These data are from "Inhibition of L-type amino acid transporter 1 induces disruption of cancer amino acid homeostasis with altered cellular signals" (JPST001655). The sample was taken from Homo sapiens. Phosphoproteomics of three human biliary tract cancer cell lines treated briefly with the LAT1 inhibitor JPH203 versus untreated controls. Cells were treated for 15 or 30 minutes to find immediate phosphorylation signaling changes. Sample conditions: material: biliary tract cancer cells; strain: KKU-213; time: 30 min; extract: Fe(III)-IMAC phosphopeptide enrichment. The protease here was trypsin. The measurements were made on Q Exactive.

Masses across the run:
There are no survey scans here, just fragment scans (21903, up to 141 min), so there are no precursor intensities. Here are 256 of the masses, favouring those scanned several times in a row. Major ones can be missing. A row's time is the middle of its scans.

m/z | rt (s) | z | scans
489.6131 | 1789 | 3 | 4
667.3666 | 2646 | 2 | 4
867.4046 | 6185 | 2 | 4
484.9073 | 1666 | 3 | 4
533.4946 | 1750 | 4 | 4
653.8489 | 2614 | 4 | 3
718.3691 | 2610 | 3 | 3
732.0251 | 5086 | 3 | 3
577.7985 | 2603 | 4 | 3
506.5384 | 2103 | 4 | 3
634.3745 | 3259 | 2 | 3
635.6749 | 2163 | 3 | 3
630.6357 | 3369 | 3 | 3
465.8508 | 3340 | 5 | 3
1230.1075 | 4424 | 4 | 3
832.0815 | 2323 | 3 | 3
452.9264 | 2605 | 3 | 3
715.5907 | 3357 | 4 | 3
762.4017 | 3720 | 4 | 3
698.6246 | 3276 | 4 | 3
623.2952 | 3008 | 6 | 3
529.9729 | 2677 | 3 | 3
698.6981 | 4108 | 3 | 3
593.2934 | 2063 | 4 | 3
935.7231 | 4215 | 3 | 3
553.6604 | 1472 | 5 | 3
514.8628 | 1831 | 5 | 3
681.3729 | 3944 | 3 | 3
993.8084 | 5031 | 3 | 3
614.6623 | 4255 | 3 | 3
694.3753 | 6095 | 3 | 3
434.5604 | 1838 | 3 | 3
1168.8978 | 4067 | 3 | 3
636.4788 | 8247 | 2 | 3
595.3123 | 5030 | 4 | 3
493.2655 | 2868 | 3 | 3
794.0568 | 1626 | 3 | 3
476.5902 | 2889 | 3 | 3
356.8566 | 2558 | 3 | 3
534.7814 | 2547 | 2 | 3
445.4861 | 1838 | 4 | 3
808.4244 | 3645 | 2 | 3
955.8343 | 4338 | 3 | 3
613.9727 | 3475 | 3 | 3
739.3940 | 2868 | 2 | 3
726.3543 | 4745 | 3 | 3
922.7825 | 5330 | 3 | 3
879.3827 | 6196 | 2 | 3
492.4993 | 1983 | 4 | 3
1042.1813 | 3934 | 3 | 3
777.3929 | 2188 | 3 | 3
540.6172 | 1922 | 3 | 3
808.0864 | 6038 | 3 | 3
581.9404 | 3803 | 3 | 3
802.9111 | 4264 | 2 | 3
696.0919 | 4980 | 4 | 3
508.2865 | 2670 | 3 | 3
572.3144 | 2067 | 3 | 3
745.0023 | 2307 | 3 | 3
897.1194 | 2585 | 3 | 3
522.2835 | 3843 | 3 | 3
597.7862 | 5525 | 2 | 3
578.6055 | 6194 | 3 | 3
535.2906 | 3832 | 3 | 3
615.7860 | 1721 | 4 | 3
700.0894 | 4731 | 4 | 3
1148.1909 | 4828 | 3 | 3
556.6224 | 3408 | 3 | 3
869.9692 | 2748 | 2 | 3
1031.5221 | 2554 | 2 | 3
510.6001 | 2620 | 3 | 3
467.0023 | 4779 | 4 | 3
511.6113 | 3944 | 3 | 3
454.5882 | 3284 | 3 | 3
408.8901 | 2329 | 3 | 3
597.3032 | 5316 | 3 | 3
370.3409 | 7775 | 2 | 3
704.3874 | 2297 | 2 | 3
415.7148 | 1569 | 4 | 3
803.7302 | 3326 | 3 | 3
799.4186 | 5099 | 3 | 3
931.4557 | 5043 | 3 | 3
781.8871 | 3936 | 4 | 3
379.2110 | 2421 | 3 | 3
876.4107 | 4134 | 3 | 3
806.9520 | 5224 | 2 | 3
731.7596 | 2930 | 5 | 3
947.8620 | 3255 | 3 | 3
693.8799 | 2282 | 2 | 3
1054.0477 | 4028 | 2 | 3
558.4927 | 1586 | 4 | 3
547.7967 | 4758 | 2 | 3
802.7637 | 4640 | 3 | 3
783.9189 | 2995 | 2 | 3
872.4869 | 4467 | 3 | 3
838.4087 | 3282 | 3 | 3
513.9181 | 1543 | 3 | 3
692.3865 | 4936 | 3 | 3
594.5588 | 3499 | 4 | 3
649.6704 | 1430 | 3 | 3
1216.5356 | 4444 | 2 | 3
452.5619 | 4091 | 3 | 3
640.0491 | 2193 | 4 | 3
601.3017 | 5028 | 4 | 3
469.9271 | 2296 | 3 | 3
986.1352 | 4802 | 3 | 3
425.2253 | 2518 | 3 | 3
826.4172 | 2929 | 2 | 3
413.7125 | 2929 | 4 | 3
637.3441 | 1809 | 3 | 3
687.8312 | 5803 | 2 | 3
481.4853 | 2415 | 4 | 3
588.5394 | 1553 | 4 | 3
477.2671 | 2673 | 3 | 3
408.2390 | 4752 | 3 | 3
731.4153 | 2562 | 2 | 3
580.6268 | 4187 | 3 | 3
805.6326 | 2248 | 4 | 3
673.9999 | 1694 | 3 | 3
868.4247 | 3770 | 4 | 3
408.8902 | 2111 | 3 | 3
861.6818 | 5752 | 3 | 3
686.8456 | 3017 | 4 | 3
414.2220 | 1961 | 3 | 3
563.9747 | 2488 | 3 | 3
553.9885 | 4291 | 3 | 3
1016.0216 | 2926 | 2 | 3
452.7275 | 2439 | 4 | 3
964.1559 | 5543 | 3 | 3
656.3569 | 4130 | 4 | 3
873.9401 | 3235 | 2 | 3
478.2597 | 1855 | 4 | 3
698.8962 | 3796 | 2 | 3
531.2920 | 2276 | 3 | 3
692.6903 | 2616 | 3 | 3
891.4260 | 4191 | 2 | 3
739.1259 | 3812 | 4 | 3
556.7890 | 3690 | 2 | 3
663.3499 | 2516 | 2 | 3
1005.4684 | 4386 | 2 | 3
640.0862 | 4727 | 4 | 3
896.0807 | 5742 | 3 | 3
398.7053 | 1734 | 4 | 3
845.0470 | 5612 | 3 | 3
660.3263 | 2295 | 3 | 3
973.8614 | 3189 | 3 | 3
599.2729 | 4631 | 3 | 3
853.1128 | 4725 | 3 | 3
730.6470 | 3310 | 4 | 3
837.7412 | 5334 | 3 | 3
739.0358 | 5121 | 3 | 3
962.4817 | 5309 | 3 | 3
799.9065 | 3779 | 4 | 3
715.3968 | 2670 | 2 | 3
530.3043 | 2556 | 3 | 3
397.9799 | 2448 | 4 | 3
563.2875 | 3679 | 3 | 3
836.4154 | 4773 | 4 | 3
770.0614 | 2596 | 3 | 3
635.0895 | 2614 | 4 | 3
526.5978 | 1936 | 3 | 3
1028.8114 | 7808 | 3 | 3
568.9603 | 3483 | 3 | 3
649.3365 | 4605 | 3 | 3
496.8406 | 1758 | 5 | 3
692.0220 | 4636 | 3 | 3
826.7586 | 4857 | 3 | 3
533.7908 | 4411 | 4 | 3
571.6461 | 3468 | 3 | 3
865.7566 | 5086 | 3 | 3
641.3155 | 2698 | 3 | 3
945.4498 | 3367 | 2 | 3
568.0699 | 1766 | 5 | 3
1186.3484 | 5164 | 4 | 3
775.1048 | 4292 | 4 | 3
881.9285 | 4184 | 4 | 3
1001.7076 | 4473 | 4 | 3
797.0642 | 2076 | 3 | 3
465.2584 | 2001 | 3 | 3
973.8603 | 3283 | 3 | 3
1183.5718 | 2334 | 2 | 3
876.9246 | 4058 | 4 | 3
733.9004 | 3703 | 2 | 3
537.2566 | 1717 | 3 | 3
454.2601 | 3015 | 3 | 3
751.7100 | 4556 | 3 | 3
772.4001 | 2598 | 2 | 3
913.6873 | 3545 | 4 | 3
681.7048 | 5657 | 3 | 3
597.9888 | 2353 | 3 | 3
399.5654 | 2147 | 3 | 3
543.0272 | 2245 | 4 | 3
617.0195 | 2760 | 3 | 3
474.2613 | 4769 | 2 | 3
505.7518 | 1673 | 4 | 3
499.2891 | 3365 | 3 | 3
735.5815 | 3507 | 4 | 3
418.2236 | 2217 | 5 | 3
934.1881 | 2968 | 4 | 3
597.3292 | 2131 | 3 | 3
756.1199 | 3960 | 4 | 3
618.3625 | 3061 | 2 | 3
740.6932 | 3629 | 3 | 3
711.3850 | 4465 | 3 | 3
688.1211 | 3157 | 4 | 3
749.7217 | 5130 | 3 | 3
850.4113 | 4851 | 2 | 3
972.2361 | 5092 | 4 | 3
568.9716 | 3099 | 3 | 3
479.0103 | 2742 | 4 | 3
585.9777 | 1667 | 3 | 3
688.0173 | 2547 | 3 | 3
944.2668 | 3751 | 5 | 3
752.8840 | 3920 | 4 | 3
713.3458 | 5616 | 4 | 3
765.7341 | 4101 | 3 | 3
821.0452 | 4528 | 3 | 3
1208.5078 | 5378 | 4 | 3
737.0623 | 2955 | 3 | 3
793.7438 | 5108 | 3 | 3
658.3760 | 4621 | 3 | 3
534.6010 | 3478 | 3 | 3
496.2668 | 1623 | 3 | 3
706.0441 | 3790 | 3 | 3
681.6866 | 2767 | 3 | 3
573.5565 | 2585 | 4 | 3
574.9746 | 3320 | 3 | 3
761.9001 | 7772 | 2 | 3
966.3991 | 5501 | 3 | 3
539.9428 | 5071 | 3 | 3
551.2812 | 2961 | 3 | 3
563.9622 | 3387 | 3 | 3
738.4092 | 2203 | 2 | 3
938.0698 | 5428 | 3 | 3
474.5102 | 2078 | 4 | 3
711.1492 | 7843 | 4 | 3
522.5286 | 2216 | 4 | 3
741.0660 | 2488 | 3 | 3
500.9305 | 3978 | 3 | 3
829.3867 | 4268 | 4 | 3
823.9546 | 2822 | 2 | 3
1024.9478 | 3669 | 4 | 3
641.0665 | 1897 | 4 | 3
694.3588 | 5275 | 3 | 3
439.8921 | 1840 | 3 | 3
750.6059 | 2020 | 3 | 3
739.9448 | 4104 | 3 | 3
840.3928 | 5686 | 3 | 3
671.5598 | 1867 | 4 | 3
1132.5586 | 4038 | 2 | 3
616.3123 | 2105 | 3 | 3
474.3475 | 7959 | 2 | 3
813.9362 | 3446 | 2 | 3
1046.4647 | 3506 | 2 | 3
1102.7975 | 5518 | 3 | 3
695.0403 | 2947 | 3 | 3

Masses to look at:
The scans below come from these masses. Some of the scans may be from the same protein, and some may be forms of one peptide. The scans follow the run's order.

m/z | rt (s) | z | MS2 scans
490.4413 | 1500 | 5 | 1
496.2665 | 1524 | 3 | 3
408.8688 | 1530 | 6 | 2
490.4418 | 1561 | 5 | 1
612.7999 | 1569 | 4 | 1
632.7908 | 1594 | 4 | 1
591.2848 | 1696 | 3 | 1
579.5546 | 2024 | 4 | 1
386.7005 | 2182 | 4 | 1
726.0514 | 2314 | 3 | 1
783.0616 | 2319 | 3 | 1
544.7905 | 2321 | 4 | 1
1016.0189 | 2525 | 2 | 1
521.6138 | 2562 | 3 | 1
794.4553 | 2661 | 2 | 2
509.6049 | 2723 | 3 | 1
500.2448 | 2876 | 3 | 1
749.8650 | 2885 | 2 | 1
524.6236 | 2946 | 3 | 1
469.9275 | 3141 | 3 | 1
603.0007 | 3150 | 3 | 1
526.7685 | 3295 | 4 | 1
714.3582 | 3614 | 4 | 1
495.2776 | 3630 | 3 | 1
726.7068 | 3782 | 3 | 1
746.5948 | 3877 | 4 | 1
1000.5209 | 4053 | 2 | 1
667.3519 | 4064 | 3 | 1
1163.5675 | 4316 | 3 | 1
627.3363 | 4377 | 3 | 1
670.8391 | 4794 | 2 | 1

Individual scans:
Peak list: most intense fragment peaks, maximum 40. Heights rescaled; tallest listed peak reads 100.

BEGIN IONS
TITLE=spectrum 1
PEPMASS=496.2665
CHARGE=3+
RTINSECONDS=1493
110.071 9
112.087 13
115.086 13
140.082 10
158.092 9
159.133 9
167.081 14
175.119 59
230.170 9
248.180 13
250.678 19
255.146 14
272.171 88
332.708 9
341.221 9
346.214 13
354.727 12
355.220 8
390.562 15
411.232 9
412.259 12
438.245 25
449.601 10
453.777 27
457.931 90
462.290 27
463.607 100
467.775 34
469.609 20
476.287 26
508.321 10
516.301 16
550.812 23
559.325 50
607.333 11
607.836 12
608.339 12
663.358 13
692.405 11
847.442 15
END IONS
Top hit: (tmt)-RRPSPQPS(ph)PR
Conf.: 99%
Also possible: none close
Peaks accounted for: [(175.12, "y1"), (272.17, "y2"), (412.26, "b5(2+)"), (476.29, "b6(2+)"), (158.09, "y1-NH3"), (255.15, "y2-NH3"), (438.25, "y4-H3PO4"), (663.36, "y6-H3PO4"), (847.44, "y8-H3PO4"), (354.73, "b4-H2O(2+)"), (355.22, "b4-NH3(2+)"), (467.78, "b6-NH3(2+)"), (516.30, "b7-NH3(2+)"), (559.33, "b8-H3PO4(2+)"), (463.61, "prec-H3PO4(3+)"), (112.09, "immonium R-NH3"), (230.17, "whole tag")]

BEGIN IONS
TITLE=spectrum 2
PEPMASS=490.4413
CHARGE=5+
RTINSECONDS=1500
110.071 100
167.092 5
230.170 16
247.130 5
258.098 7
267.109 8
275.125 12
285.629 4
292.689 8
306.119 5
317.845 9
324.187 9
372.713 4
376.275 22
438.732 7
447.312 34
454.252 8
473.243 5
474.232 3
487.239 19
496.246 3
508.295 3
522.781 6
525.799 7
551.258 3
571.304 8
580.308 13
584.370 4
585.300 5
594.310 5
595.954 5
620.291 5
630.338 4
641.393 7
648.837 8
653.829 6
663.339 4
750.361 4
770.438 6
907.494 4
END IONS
Top hit: (tmt)-SSSRPC(cam)S(ph)PVHHHEGHAK(tmt)
Conf.: 99%
Also possible: none close
Peaks accounted for: [(376.28, "y1"), (447.31, "y2"), (584.37, "y3"), (292.69, "y3(2+)"), (641.39, "y4"), (770.44, "y5"), (907.49, "y6"), (454.25, "y6(2+)"), (522.78, "y7(2+)"), (324.19, "b4(2+)"), (372.71, "b5(2+)"), (630.34, "b4-NH3"), (487.24, "b7-H3PO4(2+)"), (585.30, "b9-H3PO4(2+)"), (653.83, "b10-H3PO4(2+)"), (247.13, "int. HH-CO"), (267.11, "int. HE"), (275.13, "int. HH"), (110.07, "immonium H"), (230.17, "whole tag")]

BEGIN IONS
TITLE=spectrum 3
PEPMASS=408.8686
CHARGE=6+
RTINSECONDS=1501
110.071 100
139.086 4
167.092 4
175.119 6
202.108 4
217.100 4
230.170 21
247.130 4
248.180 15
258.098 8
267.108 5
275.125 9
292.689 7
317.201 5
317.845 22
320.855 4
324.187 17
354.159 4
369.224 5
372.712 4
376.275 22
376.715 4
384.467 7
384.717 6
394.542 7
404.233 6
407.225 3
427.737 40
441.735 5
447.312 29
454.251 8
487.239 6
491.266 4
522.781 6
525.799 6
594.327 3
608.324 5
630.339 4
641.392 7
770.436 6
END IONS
The same neutral mass as scan 2, in a different charge state and at about the same time. The peaks in common include that scan's b5(2+), y1, y2, y3(2+), y4, y5, y6(2+) and y7(2+).
Top hit: (tmt)-SSSRPC(cam)S(ph)PVHHHEGHAK(tmt)
Conf.: 99%
Also possible: none close
Peaks accounted for: [(376.28, "y1"), (447.31, "y2"), (292.69, "y3(2+)"), (641.39, "y4"), (770.44, "y5"), (454.25, "y6(2+)"), (522.78, "y7(2+)"), (394.54, "y8(3+)"), (317.20, "b1"), (404.23, "b2"), (491.27, "b3"), (324.19, "b4(2+)"), (372.71, "b5(2+)"), (376.72, "y5-H2O(2+)"), (630.34, "b4-NH3"), (487.24, "b7-H3PO4(2+)"), (247.13, "int. HH-CO"), (267.11, "int. HE"), (275.13, "int. HH"), (110.07, "immonium H"), (230.17, "whole tag")]

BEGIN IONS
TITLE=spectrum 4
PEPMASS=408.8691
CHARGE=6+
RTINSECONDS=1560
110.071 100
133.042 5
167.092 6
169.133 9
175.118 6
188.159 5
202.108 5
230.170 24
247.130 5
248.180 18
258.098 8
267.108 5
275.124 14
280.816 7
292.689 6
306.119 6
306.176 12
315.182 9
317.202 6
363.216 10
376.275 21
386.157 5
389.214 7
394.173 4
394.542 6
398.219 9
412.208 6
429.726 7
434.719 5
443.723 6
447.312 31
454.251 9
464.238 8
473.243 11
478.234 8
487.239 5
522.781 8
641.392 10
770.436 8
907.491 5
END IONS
Top hit: (tmt)-SS(ph)SRPC(cam)SPVHHHEGHAK(tmt)
Conf.: 50%
Also possible: (tmt)-SSS(ph)RPC(cam)SPVHHHEGHAK(tmt), probability 45%
Fragments explained for the first candidate: [(376.28, "y1"), (447.31, "y2"), (292.69, "y3(2+)"), (641.39, "y4"), (770.44, "y5"), (907.49, "y6"), (454.25, "y6(2+)"), (522.78, "y7(2+)"), (394.54, "y8(3+)"), (317.20, "b1"), (315.18, "b4-H3PO4(2+)"), (443.72, "b6-H3PO4(2+)"), (487.24, "b7-H3PO4(2+)"), (247.13, "int. HH-CO"), (267.11, "int. HE"), (275.12, "int. HH"), (110.07, "immonium H"), (133.04, "immonium C(cam)"), (230.17, "whole tag")]

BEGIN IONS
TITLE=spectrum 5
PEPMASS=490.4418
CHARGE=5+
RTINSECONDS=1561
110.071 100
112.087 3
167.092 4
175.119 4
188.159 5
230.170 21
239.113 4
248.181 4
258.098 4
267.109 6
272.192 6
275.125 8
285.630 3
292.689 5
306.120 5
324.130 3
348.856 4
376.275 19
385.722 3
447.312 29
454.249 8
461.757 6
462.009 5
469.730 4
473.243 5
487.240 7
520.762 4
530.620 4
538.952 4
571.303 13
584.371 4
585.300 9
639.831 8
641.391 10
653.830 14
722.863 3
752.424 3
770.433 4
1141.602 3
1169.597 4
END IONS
Same precursor as scan 2. Shared peaks include scan 2's y1, y2, y3, y3(2+), y4, y5 and y6(2+).
Top hit: (tmt)-SSSRPC(cam)S(ph)PVHHHEGHAK(tmt)
Conf.: 70%
Also possible: (tmt)-S(ph)SSRPC(cam)SPVHHHEGHAK(tmt), probability 10%; (tmt)-SSS(ph)RPC(cam)SPVHHHEGHAK(tmt), probability 10%; (tmt)-SS(ph)SRPC(cam)SPVHHHEGHAK(tmt), probability 10%
Fragments explained for the first candidate: [(376.28, "y1"), (447.31, "y2"), (584.37, "y3"), (292.69, "y3(2+)"), (641.39, "y4"), (770.43, "y5"), (385.72, "y5(2+)"), (454.25, "y6(2+)"), (348.86, "y7(3+)"), (752.42, "y5-H2O"), (487.24, "b7-H3PO4(2+)"), (1169.60, "b9-H3PO4"), (585.30, "b9-H3PO4(2+)"), (653.83, "b10-H3PO4(2+)"), (239.11, "int. HE-CO"), (267.11, "int. HE"), (275.13, "int. HH"), (306.12, "int. HEG-H2O"), (324.13, "int. HEG"), (110.07, "immonium H"), (112.09, "immonium R-NH3"), (230.17, "whole tag")]

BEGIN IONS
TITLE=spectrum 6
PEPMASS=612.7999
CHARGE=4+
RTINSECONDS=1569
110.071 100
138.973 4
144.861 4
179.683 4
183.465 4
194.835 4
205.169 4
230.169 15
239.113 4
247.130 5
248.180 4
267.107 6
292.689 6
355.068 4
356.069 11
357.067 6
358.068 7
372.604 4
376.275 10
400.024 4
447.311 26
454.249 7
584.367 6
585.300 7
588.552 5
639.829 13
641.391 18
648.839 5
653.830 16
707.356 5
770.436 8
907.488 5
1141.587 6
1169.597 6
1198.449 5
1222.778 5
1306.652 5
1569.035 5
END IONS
Same neutral mass as scan 2, at another charge. The peaks in common include scan 2's y1, y2, y3, y3(2+), y4, y5, y6 and y6(2+).
Top hit: (tmt)-SSSRPC(cam)S(ph)PVHHHEGHAK(tmt)
Conf.: 60%
Also possible: (tmt)-S(ph)SSRPC(cam)SPVHHHEGHAK(tmt), probability 15%; (tmt)-SSS(ph)RPC(cam)SPVHHHEGHAK(tmt), probability 10%; (tmt)-SS(ph)SRPC(cam)SPVHHHEGHAK(tmt), probability 10%
Fragments explained for the first candidate: [(376.28, "y1"), (447.31, "y2"), (584.37, "y3"), (292.69, "y3(2+)"), (641.39, "y4"), (770.44, "y5"), (907.49, "y6"), (454.25, "y6(2+)"), (1169.60, "b9-H3PO4"), (585.30, "b9-H3PO4(2+)"), (1306.65, "b10-H3PO4"), (653.83, "b10-H3PO4(2+)"), (239.11, "int. HE-CO"), (267.11, "int. HE"), (110.07, "immonium H"), (230.17, "whole tag")]

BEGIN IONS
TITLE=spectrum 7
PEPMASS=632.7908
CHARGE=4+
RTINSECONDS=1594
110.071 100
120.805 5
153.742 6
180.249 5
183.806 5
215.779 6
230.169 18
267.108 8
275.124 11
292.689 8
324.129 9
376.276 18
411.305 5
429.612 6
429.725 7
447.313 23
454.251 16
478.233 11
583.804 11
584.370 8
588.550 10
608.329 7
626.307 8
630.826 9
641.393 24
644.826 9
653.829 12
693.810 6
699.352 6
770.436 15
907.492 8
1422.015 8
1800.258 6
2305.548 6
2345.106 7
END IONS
Top hit: (tmt)-S(ph)SSRPC(cam)S(ph)PVHHHEGHAK(tmt)
Conf.: 25%
Also possible: (tmt)-SSS(ph)RPC(cam)S(ph)PVHHHEGHAK(tmt), probability 20%; (tmt)-SS(ph)SRPC(cam)S(ph)PVHHHEGHAK(tmt), probability 20%; (tmt)-S(ph)S(ph)SRPC(cam)SPVHHHEGHAK(tmt), probability 5%
Fragments explained for the first candidate: [(376.28, "y1"), (447.31, "y2"), (584.37, "y3"), (292.69, "y3(2+)"), (641.39, "y4"), (770.44, "y5"), (907.49, "y6"), (454.25, "y6(2+)"), (693.81, "b10-H3PO4(2+)"), (267.11, "int. HE"), (275.12, "int. HH"), (324.13, "int. HEG"), (110.07, "immonium H"), (230.17, "whole tag")]

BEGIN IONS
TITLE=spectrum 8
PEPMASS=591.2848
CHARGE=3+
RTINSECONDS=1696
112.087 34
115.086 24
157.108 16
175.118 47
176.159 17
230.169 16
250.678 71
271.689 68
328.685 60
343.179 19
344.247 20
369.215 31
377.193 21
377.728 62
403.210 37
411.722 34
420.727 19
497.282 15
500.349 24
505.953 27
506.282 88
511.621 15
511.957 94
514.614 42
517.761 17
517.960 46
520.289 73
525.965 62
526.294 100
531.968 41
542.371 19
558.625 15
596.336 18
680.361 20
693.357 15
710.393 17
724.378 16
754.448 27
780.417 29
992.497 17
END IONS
Top hit: (tmt)-RRET(ph)PS(ph)PRPMR
Conf.: 99%
Also possible: none close
Peaks accounted for: [(175.12, "y1"), (403.21, "y3"), (328.69, "y5(2+)"), (542.37, "b2"), (271.69, "b2(2+)"), (157.11, "y1-H2O"), (411.72, "y7-H3PO4(2+)"), (754.45, "b4-H3PO4"), (377.73, "b4-H3PO4(2+)"), (558.63, "prec-H3PO4(3+)"), (112.09, "immonium R-NH3"), (230.17, "whole tag")]

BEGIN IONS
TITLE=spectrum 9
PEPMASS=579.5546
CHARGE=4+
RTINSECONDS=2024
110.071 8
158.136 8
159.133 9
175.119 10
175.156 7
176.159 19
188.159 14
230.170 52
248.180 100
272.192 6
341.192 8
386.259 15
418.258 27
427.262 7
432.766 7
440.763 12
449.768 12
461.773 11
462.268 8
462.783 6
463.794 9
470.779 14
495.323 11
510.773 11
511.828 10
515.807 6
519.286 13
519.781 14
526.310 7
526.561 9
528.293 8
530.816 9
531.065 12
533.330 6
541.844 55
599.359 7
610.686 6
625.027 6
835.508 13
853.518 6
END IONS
Top hit: not identified

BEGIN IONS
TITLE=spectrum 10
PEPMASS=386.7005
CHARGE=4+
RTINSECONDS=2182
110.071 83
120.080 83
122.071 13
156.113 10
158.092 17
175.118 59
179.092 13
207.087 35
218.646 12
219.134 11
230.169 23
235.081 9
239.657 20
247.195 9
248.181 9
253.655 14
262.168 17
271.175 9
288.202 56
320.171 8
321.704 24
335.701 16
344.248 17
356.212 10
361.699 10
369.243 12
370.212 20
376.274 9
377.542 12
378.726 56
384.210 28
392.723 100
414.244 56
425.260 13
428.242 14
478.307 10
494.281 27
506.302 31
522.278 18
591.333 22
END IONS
Top hit: (tmt)-RHFNAPS(ph)HIR
Conf.: 99%
Also possible: none close
Peaks accounted for: [(175.12, "y1"), (288.20, "y2"), (425.26, "y3"), (262.17, "b2(2+)"), (335.70, "b3(2+)"), (392.72, "b4(2+)"), (428.24, "b5(2+)"), (158.09, "y1-NH3"), (271.18, "y2-NH3"), (494.28, "y4-H3PO4"), (591.33, "y5-H3PO4"), (506.30, "b2-NH3"), (253.66, "b2-NH3(2+)"), (384.21, "b4-NH3(2+)"), (110.07, "immonium H"), (120.08, "immonium F"), (230.17, "whole tag")]

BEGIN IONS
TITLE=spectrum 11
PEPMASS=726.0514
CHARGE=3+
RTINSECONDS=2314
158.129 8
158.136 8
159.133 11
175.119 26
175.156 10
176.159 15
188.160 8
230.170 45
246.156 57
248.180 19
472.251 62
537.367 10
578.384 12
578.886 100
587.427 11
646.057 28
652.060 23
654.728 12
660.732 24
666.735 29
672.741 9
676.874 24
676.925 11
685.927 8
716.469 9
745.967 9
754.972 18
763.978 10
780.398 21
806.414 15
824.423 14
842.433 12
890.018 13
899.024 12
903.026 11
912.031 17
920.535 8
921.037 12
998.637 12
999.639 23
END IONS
Top hit: (tmt)-K(tmt)EK(tmt)T(ph)PATT(ph)PEAR
Conf.: 85%
Also possible: (tmt)-K(tmt)EK(tmt)T(ph)PAT(ph)TPEAR, probability 10%
Fragments explained for the first candidate: [(175.12, "y1"), (246.16, "y2"), (472.25, "y4"), (587.43, "b1"), (716.47, "b2"), (537.37, "b3(2+)"), (824.42, "y8-H3PO4"), (578.89, "b4-H3PO4(2+)"), (230.17, "whole tag")]

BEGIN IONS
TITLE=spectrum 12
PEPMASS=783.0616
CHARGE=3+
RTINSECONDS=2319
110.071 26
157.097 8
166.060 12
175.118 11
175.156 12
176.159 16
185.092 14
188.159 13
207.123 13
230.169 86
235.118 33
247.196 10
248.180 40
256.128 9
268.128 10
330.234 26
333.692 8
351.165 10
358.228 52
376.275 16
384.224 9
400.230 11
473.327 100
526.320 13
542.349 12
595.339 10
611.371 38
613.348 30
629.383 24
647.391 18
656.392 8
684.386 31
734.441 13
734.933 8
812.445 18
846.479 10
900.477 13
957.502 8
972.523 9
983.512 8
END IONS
Top hit: (tmt)-QPASAQSTPSTTPHSS(ph)PK(tmt)
Conf.: 75%
Also possible: (tmt)-QPASAQSTPSTT(ph)PHSSPK(tmt), probability 10%
Fragments explained for the first candidate: [(376.28, "y1"), (473.33, "y2"), (358.23, "b1"), (526.32, "b3"), (613.35, "b4"), (684.39, "b5"), (812.45, "b6"), (542.35, "y3-H3PO4"), (629.38, "y4-H3PO4"), (595.34, "b4-H2O"), (330.23, "a1"), (656.39, "a5"), (157.10, "int. PS-CO"), (185.09, "int. PS"), (207.12, "int. PH-CO"), (235.12, "int. PH"), (256.13, "int. PAS"), (110.07, "immonium H"), (230.17, "whole tag")]

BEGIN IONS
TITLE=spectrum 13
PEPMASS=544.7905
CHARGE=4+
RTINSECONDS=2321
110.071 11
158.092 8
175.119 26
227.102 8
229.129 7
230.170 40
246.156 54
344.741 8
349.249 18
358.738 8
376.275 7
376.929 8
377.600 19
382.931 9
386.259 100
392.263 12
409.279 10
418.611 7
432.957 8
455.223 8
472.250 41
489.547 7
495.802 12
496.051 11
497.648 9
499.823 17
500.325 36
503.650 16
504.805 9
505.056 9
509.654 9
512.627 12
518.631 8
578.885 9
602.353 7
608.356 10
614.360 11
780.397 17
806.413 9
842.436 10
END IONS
Same neutral mass as scan 11, in a different charge state and at about the same time. Shared peaks include scan 11's y1, y2 and y4.
Top hit: (tmt)-K(tmt)EK(tmt)T(ph)PATT(ph)PEAR
Conf.: 65%
Also possible: (tmt)-K(tmt)EK(tmt)T(ph)PAT(ph)TPEAR, probability 20%
Fragments explained for the first candidate: [(175.12, "y1"), (246.16, "y2"), (472.25, "y4"), (358.74, "b2(2+)"), (158.09, "y1-NH3"), (229.13, "y2-NH3"), (455.22, "y4-NH3"), (578.89, "b4-H3PO4(2+)"), (230.17, "whole tag")]

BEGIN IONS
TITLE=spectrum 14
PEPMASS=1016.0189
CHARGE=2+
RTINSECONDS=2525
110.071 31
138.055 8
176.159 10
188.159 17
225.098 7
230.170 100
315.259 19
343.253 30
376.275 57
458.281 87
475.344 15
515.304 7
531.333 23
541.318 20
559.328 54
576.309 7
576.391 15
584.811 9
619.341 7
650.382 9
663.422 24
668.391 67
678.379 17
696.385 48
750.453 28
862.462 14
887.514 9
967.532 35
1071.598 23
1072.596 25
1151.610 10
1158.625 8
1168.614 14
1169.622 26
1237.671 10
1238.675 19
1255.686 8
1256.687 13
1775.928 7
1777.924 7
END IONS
Top hit: (tmt)-IDTHPS(ph)PSHSSTVK(tmt)
Conf.: 99%
Also possible: none close
Peaks accounted for: [(376.28, "y1"), (475.34, "y2"), (576.39, "y3"), (663.42, "y4"), (750.45, "y5"), (887.51, "y6"), (1071.60, "y8"), (343.25, "b1"), (458.28, "b2"), (559.33, "b3"), (696.39, "b4"), (1237.67, "y10-H3PO4"), (619.34, "y10-H3PO4(2+)"), (541.32, "b3-H2O"), (678.38, "b4-H2O"), (862.46, "b6-H3PO4"), (315.26, "a1"), (531.33, "a3"), (668.39, "a4"), (225.10, "int. SH"), (110.07, "immonium H"), (230.17, "whole tag"), (1072.60, "y8 isotope")]

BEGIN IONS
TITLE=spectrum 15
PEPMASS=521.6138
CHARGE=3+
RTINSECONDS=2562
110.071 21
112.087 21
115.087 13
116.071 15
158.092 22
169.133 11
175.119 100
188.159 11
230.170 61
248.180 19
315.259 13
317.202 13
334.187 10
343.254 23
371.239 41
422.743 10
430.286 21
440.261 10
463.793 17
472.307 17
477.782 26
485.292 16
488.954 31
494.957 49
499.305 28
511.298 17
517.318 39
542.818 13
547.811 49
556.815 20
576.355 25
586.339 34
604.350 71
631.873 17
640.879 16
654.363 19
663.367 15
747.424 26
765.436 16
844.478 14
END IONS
Top hit: (tmt)-LSSSPPRAS(ph)PVR
Conf.: 99%
Also possible: none close
Peaks accounted for: [(175.12, "y1"), (371.24, "y3"), (343.25, "b1"), (430.29, "b2"), (517.32, "b3"), (604.35, "b4"), (477.78, "b7(2+)"), (158.09, "y1-NH3"), (440.26, "y4-H3PO4"), (511.30, "y5-H3PO4"), (499.31, "b3-H2O"), (586.34, "b4-H2O"), (547.81, "b9-H3PO4(2+)"), (315.26, "a1"), (576.36, "a4"), (488.95, "prec-H3PO4(3+)"), (112.09, "immonium R-NH3"), (230.17, "whole tag")]

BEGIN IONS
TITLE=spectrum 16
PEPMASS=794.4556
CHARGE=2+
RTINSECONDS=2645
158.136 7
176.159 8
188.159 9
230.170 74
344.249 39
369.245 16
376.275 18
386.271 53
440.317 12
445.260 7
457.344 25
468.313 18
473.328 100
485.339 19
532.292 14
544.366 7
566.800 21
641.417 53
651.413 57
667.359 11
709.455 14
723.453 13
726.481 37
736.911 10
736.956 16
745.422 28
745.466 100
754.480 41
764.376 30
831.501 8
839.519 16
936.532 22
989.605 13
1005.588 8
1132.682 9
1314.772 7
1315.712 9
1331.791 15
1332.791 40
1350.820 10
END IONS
Top hit: (tmt)-RVPS(ph)PTPAPK(tmt)
Conf.: 98%
Also possible: none close
Peaks accounted for: [(376.28, "y1"), (473.33, "y2"), (544.37, "y3"), (641.42, "y4"), (839.52, "y6"), (386.27, "b1"), (485.34, "b2"), (1005.59, "y8-H3PO4"), (468.31, "b2-NH3"), (651.41, "b4-H3PO4"), (457.34, "a2"), (745.47, "prec-H3PO4(2+)"), (230.17, "whole tag")]

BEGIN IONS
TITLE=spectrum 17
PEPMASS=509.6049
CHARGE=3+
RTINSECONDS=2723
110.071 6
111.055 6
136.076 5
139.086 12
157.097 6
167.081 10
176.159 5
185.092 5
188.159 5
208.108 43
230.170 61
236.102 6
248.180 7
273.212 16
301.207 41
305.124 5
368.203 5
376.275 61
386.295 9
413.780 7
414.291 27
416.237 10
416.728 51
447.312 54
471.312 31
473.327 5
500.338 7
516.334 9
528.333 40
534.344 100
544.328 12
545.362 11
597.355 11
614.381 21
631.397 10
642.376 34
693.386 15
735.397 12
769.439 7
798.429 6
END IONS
Top hit: (tmt)-ALGGNSS(ph)PSAK(tmt)
Conf.: 75%
Also possible: (tmt)-ALGGNS(ph)SPSAK(tmt), probability 20%
Fragments explained for the first candidate: [(376.28, "y1"), (447.31, "y2"), (534.34, "y3"), (631.40, "y4"), (301.21, "b1"), (414.29, "b2"), (471.31, "b3"), (528.33, "b4"), (642.38, "b5"), (516.33, "y3-H2O"), (798.43, "b7-H3PO4"), (273.21, "a1"), (386.30, "a2"), (500.34, "a4"), (614.38, "a5"), (157.10, "int. PS-CO"), (167.08, "int. PS-H2O"), (185.09, "int. PS"), (230.17, "whole tag")]

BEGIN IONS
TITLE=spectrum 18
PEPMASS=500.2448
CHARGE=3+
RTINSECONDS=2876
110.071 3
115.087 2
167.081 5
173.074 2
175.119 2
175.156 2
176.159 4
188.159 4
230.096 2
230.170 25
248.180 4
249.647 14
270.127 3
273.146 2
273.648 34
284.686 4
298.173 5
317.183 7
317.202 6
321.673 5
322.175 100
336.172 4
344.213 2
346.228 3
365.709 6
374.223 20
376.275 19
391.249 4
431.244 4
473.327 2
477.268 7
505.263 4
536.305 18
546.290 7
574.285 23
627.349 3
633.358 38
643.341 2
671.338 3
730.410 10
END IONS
Top hit: (tmt)-SGMS(ph)PPPC(cam)K(tmt)
Conf.: 99%
Also possible: none close
Peaks accounted for: [(376.28, "y1"), (536.31, "y2"), (633.36, "y3"), (317.18, "y3(2+)"), (730.41, "y4"), (365.71, "y4(2+)"), (317.20, "b1"), (374.22, "b2"), (505.26, "b3"), (574.29, "b4-H3PO4"), (671.34, "b5-H3PO4"), (346.23, "a2"), (477.27, "a3"), (230.17, "whole tag")]

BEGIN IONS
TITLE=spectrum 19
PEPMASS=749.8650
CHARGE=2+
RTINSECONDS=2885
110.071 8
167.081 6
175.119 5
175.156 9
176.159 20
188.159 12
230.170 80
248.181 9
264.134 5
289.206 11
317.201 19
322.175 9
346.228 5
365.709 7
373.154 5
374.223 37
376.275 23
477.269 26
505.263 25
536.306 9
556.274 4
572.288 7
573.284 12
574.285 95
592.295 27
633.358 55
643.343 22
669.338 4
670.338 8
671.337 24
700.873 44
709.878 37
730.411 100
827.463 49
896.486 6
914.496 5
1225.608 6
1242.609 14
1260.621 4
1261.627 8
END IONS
The same neutral mass as scan 18, in a different charge state and at about the same time. Shared peaks include scan 18's b1, b2, b3, y1, y2, y3, y4 and y4(2+).
Top hit: (tmt)-SGMS(ph)PPPC(cam)K(tmt)
Conf.: 99%
Also possible: none close
Peaks accounted for: [(376.28, "y1"), (536.31, "y2"), (633.36, "y3"), (730.41, "y4"), (365.71, "y4(2+)"), (827.46, "y5"), (317.20, "b1"), (374.22, "b2"), (505.26, "b3"), (896.49, "y6-H3PO4"), (574.29, "b4-H3PO4"), (671.34, "b5-H3PO4"), (289.21, "a1"), (346.23, "a2"), (477.27, "a3"), (700.87, "prec-H3PO4(2+)"), (230.17, "whole tag")]

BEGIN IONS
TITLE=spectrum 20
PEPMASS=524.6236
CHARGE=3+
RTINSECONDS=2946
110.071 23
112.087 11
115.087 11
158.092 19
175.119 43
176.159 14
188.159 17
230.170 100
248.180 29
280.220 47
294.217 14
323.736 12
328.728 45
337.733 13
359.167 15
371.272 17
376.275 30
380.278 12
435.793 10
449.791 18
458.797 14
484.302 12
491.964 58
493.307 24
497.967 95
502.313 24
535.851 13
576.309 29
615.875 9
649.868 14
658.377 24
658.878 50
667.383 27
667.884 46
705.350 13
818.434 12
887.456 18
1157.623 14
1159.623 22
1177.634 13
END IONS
Top hit: (tmt)-K(tmt)S(ph)LESINSR
Conf.: 99%
Also possible: none close
Peaks accounted for: [(175.12, "y1"), (576.31, "y5"), (705.35, "y6"), (818.43, "y7"), (294.22, "b1(2+)"), (158.09, "y1-NH3"), (359.17, "y3-NH3"), (887.46, "y8-H3PO4"), (328.73, "b2-H3PO4(2+)"), (449.79, "b4-H3PO4(2+)"), (493.31, "b5-H3PO4(2+)"), (491.96, "prec-H3PO4(3+)"), (112.09, "immonium R-NH3"), (230.17, "whole tag")]

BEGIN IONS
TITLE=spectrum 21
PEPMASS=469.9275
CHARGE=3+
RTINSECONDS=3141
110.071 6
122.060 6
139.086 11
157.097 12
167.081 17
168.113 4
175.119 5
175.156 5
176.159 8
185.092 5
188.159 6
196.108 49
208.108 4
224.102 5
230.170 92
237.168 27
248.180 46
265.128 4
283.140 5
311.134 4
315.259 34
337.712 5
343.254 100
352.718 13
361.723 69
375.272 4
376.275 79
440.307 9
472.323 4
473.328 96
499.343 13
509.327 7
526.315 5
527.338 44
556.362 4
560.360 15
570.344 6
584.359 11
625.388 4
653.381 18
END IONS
Top hit: (tmt)-LPSGS(ph)PSPK(tmt)
Conf.: 98%
Also possible: none close
Peaks accounted for: [(376.28, "y1"), (473.33, "y2"), (237.17, "y2(2+)"), (560.36, "y3"), (343.25, "b1"), (440.31, "b2"), (527.34, "b3"), (584.36, "b4"), (509.33, "b3-H2O"), (653.38, "b5-H3PO4"), (315.26, "a1"), (499.34, "a3"), (556.36, "a4"), (157.10, "int. PS-CO"), (167.08, "int. PS-H2O"), (185.09, "int. PS"), (230.17, "whole tag")]

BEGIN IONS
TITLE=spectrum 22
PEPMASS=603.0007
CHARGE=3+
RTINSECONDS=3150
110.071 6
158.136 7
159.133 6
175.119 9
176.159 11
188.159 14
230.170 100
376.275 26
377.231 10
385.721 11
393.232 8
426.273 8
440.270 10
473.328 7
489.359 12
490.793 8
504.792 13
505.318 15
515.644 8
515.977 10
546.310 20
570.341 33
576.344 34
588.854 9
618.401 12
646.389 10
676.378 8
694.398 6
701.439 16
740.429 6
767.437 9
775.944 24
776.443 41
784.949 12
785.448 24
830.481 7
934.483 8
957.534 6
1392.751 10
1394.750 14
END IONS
Top hit: (tmt)-YK(tmt)EET(ph)IEK(tmt)
Conf.: 99%
Also possible: none close
Peaks accounted for: [(376.28, "y1"), (505.32, "y2"), (618.40, "y3"), (393.23, "b1"), (440.27, "b3(2+)"), (504.79, "b4(2+)"), (701.44, "y4-H3PO4"), (830.48, "y5-H3PO4"), (546.31, "b5-H3PO4(2+)"), (570.34, "prec-H3PO4(3+)"), (230.17, "whole tag")]

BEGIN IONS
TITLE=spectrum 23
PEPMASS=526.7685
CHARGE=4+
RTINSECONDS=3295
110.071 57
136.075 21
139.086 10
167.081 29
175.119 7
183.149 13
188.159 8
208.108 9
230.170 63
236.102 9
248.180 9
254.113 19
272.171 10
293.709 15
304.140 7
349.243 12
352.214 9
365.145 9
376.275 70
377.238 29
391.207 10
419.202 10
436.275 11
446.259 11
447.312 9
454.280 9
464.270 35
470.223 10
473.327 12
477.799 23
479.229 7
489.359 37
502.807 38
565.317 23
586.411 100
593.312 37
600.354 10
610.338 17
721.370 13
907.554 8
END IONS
Top hit: (tmt)-FSEQDS(ph)PPPSHPLK(tmt)
Conf.: 99%
Also possible: none close
Peaks accounted for: [(376.28, "y1"), (489.36, "y2"), (586.41, "y3"), (293.71, "y3(2+)"), (907.55, "y6"), (454.28, "y6(2+)"), (502.81, "y7(2+)"), (377.24, "b1"), (464.27, "b2"), (593.31, "b3"), (721.37, "b4"), (446.26, "b2-H2O"), (349.24, "a1"), (436.28, "a2"), (565.32, "a3"), (419.20, "int. PPSH"), (110.07, "immonium H"), (230.17, "whole tag")]

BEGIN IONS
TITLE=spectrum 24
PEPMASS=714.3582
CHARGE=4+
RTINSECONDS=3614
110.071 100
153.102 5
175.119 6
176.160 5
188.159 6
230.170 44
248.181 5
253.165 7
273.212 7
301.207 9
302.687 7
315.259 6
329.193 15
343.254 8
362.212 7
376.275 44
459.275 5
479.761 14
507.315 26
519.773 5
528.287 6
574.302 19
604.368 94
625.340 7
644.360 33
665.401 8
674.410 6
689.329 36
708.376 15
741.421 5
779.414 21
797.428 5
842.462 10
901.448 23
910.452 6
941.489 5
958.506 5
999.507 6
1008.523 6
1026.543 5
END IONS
Top hit: (tmt)-ATGN(deam)DLRPPPPS(ph)PSSDLTHPMK(tmt)
Conf.: 75%
Also possible: none close
Peaks accounted for: [(376.28, "y1"), (507.32, "y2"), (604.37, "y3"), (302.69, "y3(2+)"), (741.42, "y4"), (301.21, "b1"), (459.28, "b3"), (574.30, "b4"), (689.33, "b5"), (958.51, "b7"), (479.76, "b7(2+)"), (528.29, "b8(2+)"), (625.34, "b10(2+)"), (941.49, "b7-NH3"), (519.77, "b8-NH3(2+)"), (708.38, "b12-H3PO4(2+)"), (901.45, "b16-H3PO4(2+)"), (1008.52, "b18-H3PO4(2+)"), (273.21, "a1"), (110.07, "immonium H"), (230.17, "whole tag")]

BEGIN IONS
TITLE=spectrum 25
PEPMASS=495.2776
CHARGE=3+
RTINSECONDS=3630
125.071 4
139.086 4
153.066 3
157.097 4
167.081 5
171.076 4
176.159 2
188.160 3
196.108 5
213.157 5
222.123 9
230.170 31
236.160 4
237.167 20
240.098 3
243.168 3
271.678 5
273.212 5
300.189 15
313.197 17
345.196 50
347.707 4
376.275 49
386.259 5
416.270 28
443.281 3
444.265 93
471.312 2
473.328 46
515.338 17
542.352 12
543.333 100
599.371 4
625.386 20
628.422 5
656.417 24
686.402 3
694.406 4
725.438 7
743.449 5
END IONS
Top hit: (tmt)-DVVLSTS(ph)PK(tmt)
Conf.: 98%
Also possible: none close
Peaks accounted for: [(376.28, "y1"), (473.33, "y2"), (237.17, "y2(2+)"), (345.20, "b1"), (444.27, "b2"), (543.33, "b3"), (656.42, "b4"), (743.45, "b5"), (542.35, "y3-H3PO4"), (271.68, "y3-H3PO4(2+)"), (725.44, "b5-H2O"), (416.27, "a2"), (515.34, "a3"), (628.42, "a4"), (300.19, "int. VLS"), (230.17, "whole tag")]

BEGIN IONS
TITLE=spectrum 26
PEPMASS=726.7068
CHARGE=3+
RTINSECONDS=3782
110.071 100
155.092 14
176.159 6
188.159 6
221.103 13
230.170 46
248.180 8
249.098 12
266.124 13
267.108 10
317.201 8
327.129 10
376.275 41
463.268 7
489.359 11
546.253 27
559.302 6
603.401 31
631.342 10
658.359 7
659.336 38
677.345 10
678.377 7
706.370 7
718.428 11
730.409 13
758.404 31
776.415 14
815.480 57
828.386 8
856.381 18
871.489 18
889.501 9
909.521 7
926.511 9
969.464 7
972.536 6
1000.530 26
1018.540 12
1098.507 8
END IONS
Top hit: (tmt)-SC(cam)S(ph)LVLEHQPDNIK(tmt)
Conf.: 98%
Also possible: none close
Peaks accounted for: [(376.28, "y1"), (489.36, "y2"), (603.40, "y3"), (718.43, "y4"), (815.48, "y5"), (317.20, "b1"), (856.38, "b5"), (969.46, "b6"), (1098.51, "b7"), (926.51, "y6-NH3"), (463.27, "y6-H2O(2+)"), (546.25, "b3-H3PO4"), (659.34, "b4-H3PO4"), (758.40, "b5-H3PO4"), (871.49, "b6-H3PO4"), (1000.53, "b7-H3PO4"), (828.39, "a5"), (249.10, "int. EH-H2O"), (266.12, "int. HQ"), (267.11, "int. EH"), (327.13, "int. PDN"), (110.07, "immonium H"), (230.17, "whole tag")]

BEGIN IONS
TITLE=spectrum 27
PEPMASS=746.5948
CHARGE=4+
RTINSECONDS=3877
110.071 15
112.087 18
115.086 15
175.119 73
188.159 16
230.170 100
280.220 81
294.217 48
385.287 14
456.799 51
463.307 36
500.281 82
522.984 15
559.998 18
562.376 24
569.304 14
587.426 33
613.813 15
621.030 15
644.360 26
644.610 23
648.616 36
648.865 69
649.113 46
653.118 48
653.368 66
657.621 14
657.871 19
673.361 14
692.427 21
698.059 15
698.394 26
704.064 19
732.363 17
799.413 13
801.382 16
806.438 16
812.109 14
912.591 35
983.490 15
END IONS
Top hit: (tmt)-K(tmt)PIDSLRDS(ph)RS(ph)LS(ph)YS(ph)PVER
Conf.: 45%
Also possible: (tmt)-K(tmt)PIDS(ph)LRDS(ph)RSLS(ph)YS(ph)PVER, probability 10%; (tmt)-K(tmt)PIDS(ph)LRDSRS(ph)LS(ph)YS(ph)PVER, probability 10%; (tmt)-K(tmt)PIDS(ph)LRDS(ph)RS(ph)LSYS(ph)PVER, probability 5%
Fragments explained for the first candidate: [(175.12, "y1"), (500.28, "y4"), (587.43, "b1"), (294.22, "b1(2+)"), (912.59, "b4"), (456.80, "b4(2+)"), (692.43, "b8(2+)"), (569.30, "y5-H3PO4"), (732.36, "y6-H3PO4"), (112.09, "immonium R-NH3"), (230.17, "whole tag")]

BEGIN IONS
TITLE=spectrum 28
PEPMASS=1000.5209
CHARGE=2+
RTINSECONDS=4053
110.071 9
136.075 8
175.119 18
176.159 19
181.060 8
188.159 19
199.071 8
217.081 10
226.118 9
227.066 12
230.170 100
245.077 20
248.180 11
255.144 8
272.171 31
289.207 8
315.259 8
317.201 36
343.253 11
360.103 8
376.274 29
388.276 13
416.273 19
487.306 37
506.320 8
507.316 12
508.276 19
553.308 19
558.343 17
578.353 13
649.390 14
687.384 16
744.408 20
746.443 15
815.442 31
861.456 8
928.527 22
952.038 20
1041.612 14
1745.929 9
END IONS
Top hit: (tmt)-SVAAEGALLPQT(ph)PPSPR
Conf.: 95%
Also possible: none close
Peaks accounted for: [(175.12, "y1"), (272.17, "y2"), (553.31, "y5"), (317.20, "b1"), (416.27, "b2"), (487.31, "b3"), (558.34, "b4"), (687.38, "b5"), (744.41, "b6"), (815.44, "b7"), (928.53, "b8"), (1041.61, "b9"), (255.14, "y2-NH3"), (861.46, "y8-H3PO4"), (289.21, "a1"), (388.28, "a2"), (226.12, "int. PQ"), (230.17, "whole tag")]

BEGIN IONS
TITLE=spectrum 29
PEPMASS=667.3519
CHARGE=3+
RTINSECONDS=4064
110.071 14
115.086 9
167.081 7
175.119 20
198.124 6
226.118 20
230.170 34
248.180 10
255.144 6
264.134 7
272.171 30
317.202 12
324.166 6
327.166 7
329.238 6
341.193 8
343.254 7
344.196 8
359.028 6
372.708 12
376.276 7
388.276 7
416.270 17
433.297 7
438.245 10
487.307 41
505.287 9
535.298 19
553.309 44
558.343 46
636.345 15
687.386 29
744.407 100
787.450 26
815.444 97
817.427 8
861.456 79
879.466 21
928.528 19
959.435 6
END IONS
The same neutral mass as scan 28, at another charge and at about the same time. A modification may sit on another residue here, which would move the fragments between the two sites. Recurring here: scan 28's b3, b4, b5, b6, b7, b8, y1 and y2.
Top hit: (tmt)-SVAAEGALLPQTPPS(ph)PR
Conf.: 50%
Also possible: (tmt)-SVAAEGALLPQT(ph)PPSPR, probability 45%
Fragments explained for the first candidate: [(175.12, "y1"), (272.17, "y2"), (959.44, "y8"), (317.20, "b1"), (416.27, "b2"), (487.31, "b3"), (558.34, "b4"), (687.39, "b5"), (744.41, "b6"), (815.44, "b7"), (928.53, "b8"), (255.14, "y2-NH3"), (341.19, "y3-H3PO4"), (438.25, "y4-H3PO4"), (535.30, "y5-H3PO4"), (636.35, "y6-H3PO4"), (861.46, "y8-H3PO4"), (388.28, "a2"), (787.45, "a7"), (198.12, "int. PQ-CO"), (226.12, "int. PQ"), (327.17, "int. PQT"), (230.17, "whole tag")]

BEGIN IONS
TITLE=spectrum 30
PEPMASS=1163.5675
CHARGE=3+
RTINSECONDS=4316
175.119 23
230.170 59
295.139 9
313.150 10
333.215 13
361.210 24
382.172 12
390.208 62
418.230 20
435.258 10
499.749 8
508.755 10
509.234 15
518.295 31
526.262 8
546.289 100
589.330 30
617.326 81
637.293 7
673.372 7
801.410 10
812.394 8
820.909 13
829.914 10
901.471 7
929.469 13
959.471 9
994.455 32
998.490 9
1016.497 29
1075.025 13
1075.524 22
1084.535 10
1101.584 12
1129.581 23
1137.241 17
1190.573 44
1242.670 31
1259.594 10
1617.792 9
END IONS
Top hit: (tmt)-MGQAPSQSLLPPAQDQPRS(ph)PVPSAFSDQSR
Conf.: 99%
Also possible: none close
Peaks accounted for: [(175.12, "y1"), (390.21, "y3"), (994.46, "y9"), (1190.57, "y11"), (361.21, "b1"), (418.23, "b2"), (546.29, "b3"), (617.33, "b4"), (801.41, "b6"), (929.47, "b7"), (1016.50, "b8"), (1129.58, "b9"), (1242.67, "b10"), (1259.59, "y12-H3PO4"), (820.91, "y15-H3PO4(2+)"), (1075.03, "y20-H3PO4(2+)"), (998.49, "b8-H2O"), (333.22, "a1"), (518.30, "a3"), (589.33, "a4"), (901.47, "a7"), (1101.58, "a9"), (295.14, "int. PSQ-H2O"), (313.15, "int. PSQ"), (509.23, "int. PPAQD"), (637.29, "int. PPAQDQ"), (230.17, "whole tag"), (1075.52, "y20-H3PO4(2+) isotope")]

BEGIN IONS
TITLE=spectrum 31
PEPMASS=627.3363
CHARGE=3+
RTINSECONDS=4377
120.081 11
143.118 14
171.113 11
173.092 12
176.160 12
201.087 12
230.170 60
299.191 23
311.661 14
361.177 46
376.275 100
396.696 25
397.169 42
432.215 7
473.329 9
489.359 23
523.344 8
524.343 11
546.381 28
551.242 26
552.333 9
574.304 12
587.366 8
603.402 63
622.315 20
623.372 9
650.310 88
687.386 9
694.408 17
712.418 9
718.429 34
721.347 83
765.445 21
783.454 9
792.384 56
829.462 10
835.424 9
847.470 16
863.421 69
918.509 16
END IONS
Top hit: (tmt)-S(ph)PGVAAAVAEDGGLK(tmt)
Conf.: 99%
Also possible: none close
Peaks accounted for: [(376.28, "y1"), (489.36, "y2"), (546.38, "y3"), (603.40, "y4"), (718.43, "y5"), (847.47, "y6"), (918.51, "y7"), (397.17, "b1"), (551.24, "b3"), (650.31, "b4"), (721.35, "b5"), (792.38, "b6"), (863.42, "b7"), (829.46, "y6-H2O"), (552.33, "b4-H3PO4"), (623.37, "b5-H3PO4"), (694.41, "b6-H3PO4"), (765.45, "b7-H3PO4"), (622.32, "a4"), (835.42, "a7"), (143.12, "int. VA-CO"), (171.11, "int. VA"), (173.09, "int. AE-CO"), (201.09, "int. AE"), (230.17, "whole tag")]

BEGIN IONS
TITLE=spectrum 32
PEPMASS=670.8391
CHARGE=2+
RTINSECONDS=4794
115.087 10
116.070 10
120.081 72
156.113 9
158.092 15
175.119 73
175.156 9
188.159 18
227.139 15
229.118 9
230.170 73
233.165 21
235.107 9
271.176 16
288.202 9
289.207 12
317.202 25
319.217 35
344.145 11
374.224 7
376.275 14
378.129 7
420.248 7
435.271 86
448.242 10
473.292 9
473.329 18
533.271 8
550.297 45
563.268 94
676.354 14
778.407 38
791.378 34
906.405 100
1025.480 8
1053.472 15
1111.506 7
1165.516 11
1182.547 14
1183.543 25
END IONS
Top hit: (tmt)-SMDIDDFIR
Conf.: 99%
Also possible: none close
Peaks accounted for: [(175.12, "y1"), (288.20, "y2"), (435.27, "y3"), (550.30, "y4"), (778.41, "y6"), (317.20, "b1"), (448.24, "b2"), (563.27, "b3"), (676.35, "b4"), (791.38, "b5"), (906.41, "b6"), (1053.47, "b7"), (158.09, "y1-NH3"), (271.18, "y2-NH3"), (533.27, "y4-NH3"), (289.21, "a1"), (420.25, "a2"), (1025.48, "a7"), (229.12, "int. DI"), (344.15, "int. DID"), (378.13, "int. DDF"), (120.08, "immonium F"), (230.17, "whole tag")]

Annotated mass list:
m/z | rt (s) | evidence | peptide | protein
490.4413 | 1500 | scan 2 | (tmt)-SSSRPC(cam)S(ph)PVHHHEGHAK(tmt) | USP20
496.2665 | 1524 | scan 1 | (tmt)-RRPSPQPS(ph)PR | SRRM2
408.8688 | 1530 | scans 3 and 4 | (tmt)-SSSRPC(cam)S(ph)PVHHHEGHAK(tmt) | USP20
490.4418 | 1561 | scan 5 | (tmt)-SSSRPC(cam)S(ph)PVHHHEGHAK(tmt) (site uncertain) | USP20
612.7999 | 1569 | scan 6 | (tmt)-SSSRPC(cam)S(ph)PVHHHEGHAK(tmt) (site uncertain) | USP20
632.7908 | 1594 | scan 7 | (tmt)-S(ph)SSRPC(cam)S(ph)PVHHHEGHAK(tmt) (only a guess) | USP20, if the peptide is right
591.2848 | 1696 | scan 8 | (tmt)-RRET(ph)PS(ph)PRPMR | SRRM2
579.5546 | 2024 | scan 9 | no label | -
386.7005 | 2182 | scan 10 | (tmt)-RHFNAPS(ph)HIR | RPL26
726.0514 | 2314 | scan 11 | (tmt)-K(tmt)EK(tmt)T(ph)PATT(ph)PEAR (site uncertain) | THOC2
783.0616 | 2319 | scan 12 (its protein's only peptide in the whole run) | (tmt)-QPASAQSTPSTTPHSS(ph)PK(tmt) (site uncertain) | KIAA1191 (rests on one peptide)
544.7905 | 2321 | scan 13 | (tmt)-K(tmt)EK(tmt)T(ph)PATT(ph)PEAR (site uncertain) | THOC2
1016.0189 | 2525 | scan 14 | (tmt)-IDTHPS(ph)PSHSSTVK(tmt) | THOC2
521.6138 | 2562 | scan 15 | (tmt)-LSSSPPRAS(ph)PVR | USP20
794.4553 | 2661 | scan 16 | (tmt)-RVPS(ph)PTPAPK(tmt) | SRRM2
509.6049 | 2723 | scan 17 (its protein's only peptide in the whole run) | (tmt)-ALGGNSS(ph)PSAK(tmt) (site uncertain) | RPLP2 (rests on one peptide)
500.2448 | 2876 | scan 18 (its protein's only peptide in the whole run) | (tmt)-SGMS(ph)PPPC(cam)K(tmt) | ESRP2 (rests on one peptide)
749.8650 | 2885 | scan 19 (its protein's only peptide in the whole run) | (tmt)-SGMS(ph)PPPC(cam)K(tmt) | ESRP2 (rests on one peptide)
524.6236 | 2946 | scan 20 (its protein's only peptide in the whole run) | (tmt)-K(tmt)S(ph)LESINSR | RPL30 (rests on one peptide)
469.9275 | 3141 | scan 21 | (tmt)-LPSGS(ph)PSPK(tmt) | USP36
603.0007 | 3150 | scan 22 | (tmt)-YK(tmt)EET(ph)IEK(tmt) | RPL26
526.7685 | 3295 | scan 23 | (tmt)-FSEQDS(ph)PPPSHPLK(tmt) | USP20
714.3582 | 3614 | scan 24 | (tmt)-ATGN(deam)DLRPPPPS(ph)PSSDLTHPMK(tmt) (uncertain) | USP36, if the peptide is right
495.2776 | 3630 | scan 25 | (tmt)-DVVLSTS(ph)PK(tmt) | USP36
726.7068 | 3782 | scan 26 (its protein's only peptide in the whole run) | (tmt)-SC(cam)S(ph)LVLEHQPDNIK(tmt) | FKBP8 (rests on one peptide)
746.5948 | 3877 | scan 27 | (tmt)-K(tmt)PIDSLRDS(ph)RS(ph)LS(ph)YS(ph)PVER (only a guess) | SRRM2, if the peptide is right
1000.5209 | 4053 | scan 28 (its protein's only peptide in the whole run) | (tmt)-SVAAEGALLPQT(ph)PPSPR | RALGPS2 (rests on one peptide)
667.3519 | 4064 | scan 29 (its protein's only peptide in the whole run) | (tmt)-SVAAEGALLPQTPPS(ph)PR (site uncertain) | RALGPS2 (rests on one peptide)
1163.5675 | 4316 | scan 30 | (tmt)-MGQAPSQSLLPPAQDQPRS(ph)PVPSAFSDQSR | SRRM2
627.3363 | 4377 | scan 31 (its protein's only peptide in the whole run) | (tmt)-S(ph)PGVAAAVAEDGGLK(tmt) | DCUN1D5 (rests on one peptide)
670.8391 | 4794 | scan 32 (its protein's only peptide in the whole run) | (tmt)-SMDIDDFIR | DIMT1 (rests on one peptide)

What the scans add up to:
- Scans 1, 8, 16 and 30: 4 peptides of Serine/arginine repetitive matrix protein 2 (SRRM2, Q9UQ35). These scans cover residues 2431-2460, 2578-2587, 2699-2708 and 2735-2745 of its 2752 residues. Scan 27 may belong here too.
- Scans 2, 3, 4, 5, 6, 15 and 23: 3 peptides of Ubiquitin carboxyl-terminal hydrolase 20 (USP20, Q9Y2K6). These scans cover residues 107-120 and 388-416 of its 914 residues. Scan 7 may belong here too.
- Scans 10 and 22: 2 peptides of Large ribosomal subunit protein uL24 (RPL26, P61254). These scans cover residues 17-26 and 135-142 of its 145 residues.
- Scans 11, 13 and 14: 2 peptides of THO complex subunit 2 (THOC2, Q8NI27). These scans cover residues 1282-1293 and 1412-1425 of its 1593 residues.
- Scans 21 and 25: 2 peptides of Ubiquitin carboxyl-terminal hydrolase 36 (USP36, Q9P275). These scans cover residues 509-517 and 576-584 of its 1123 residues. Scan 24 may belong here too.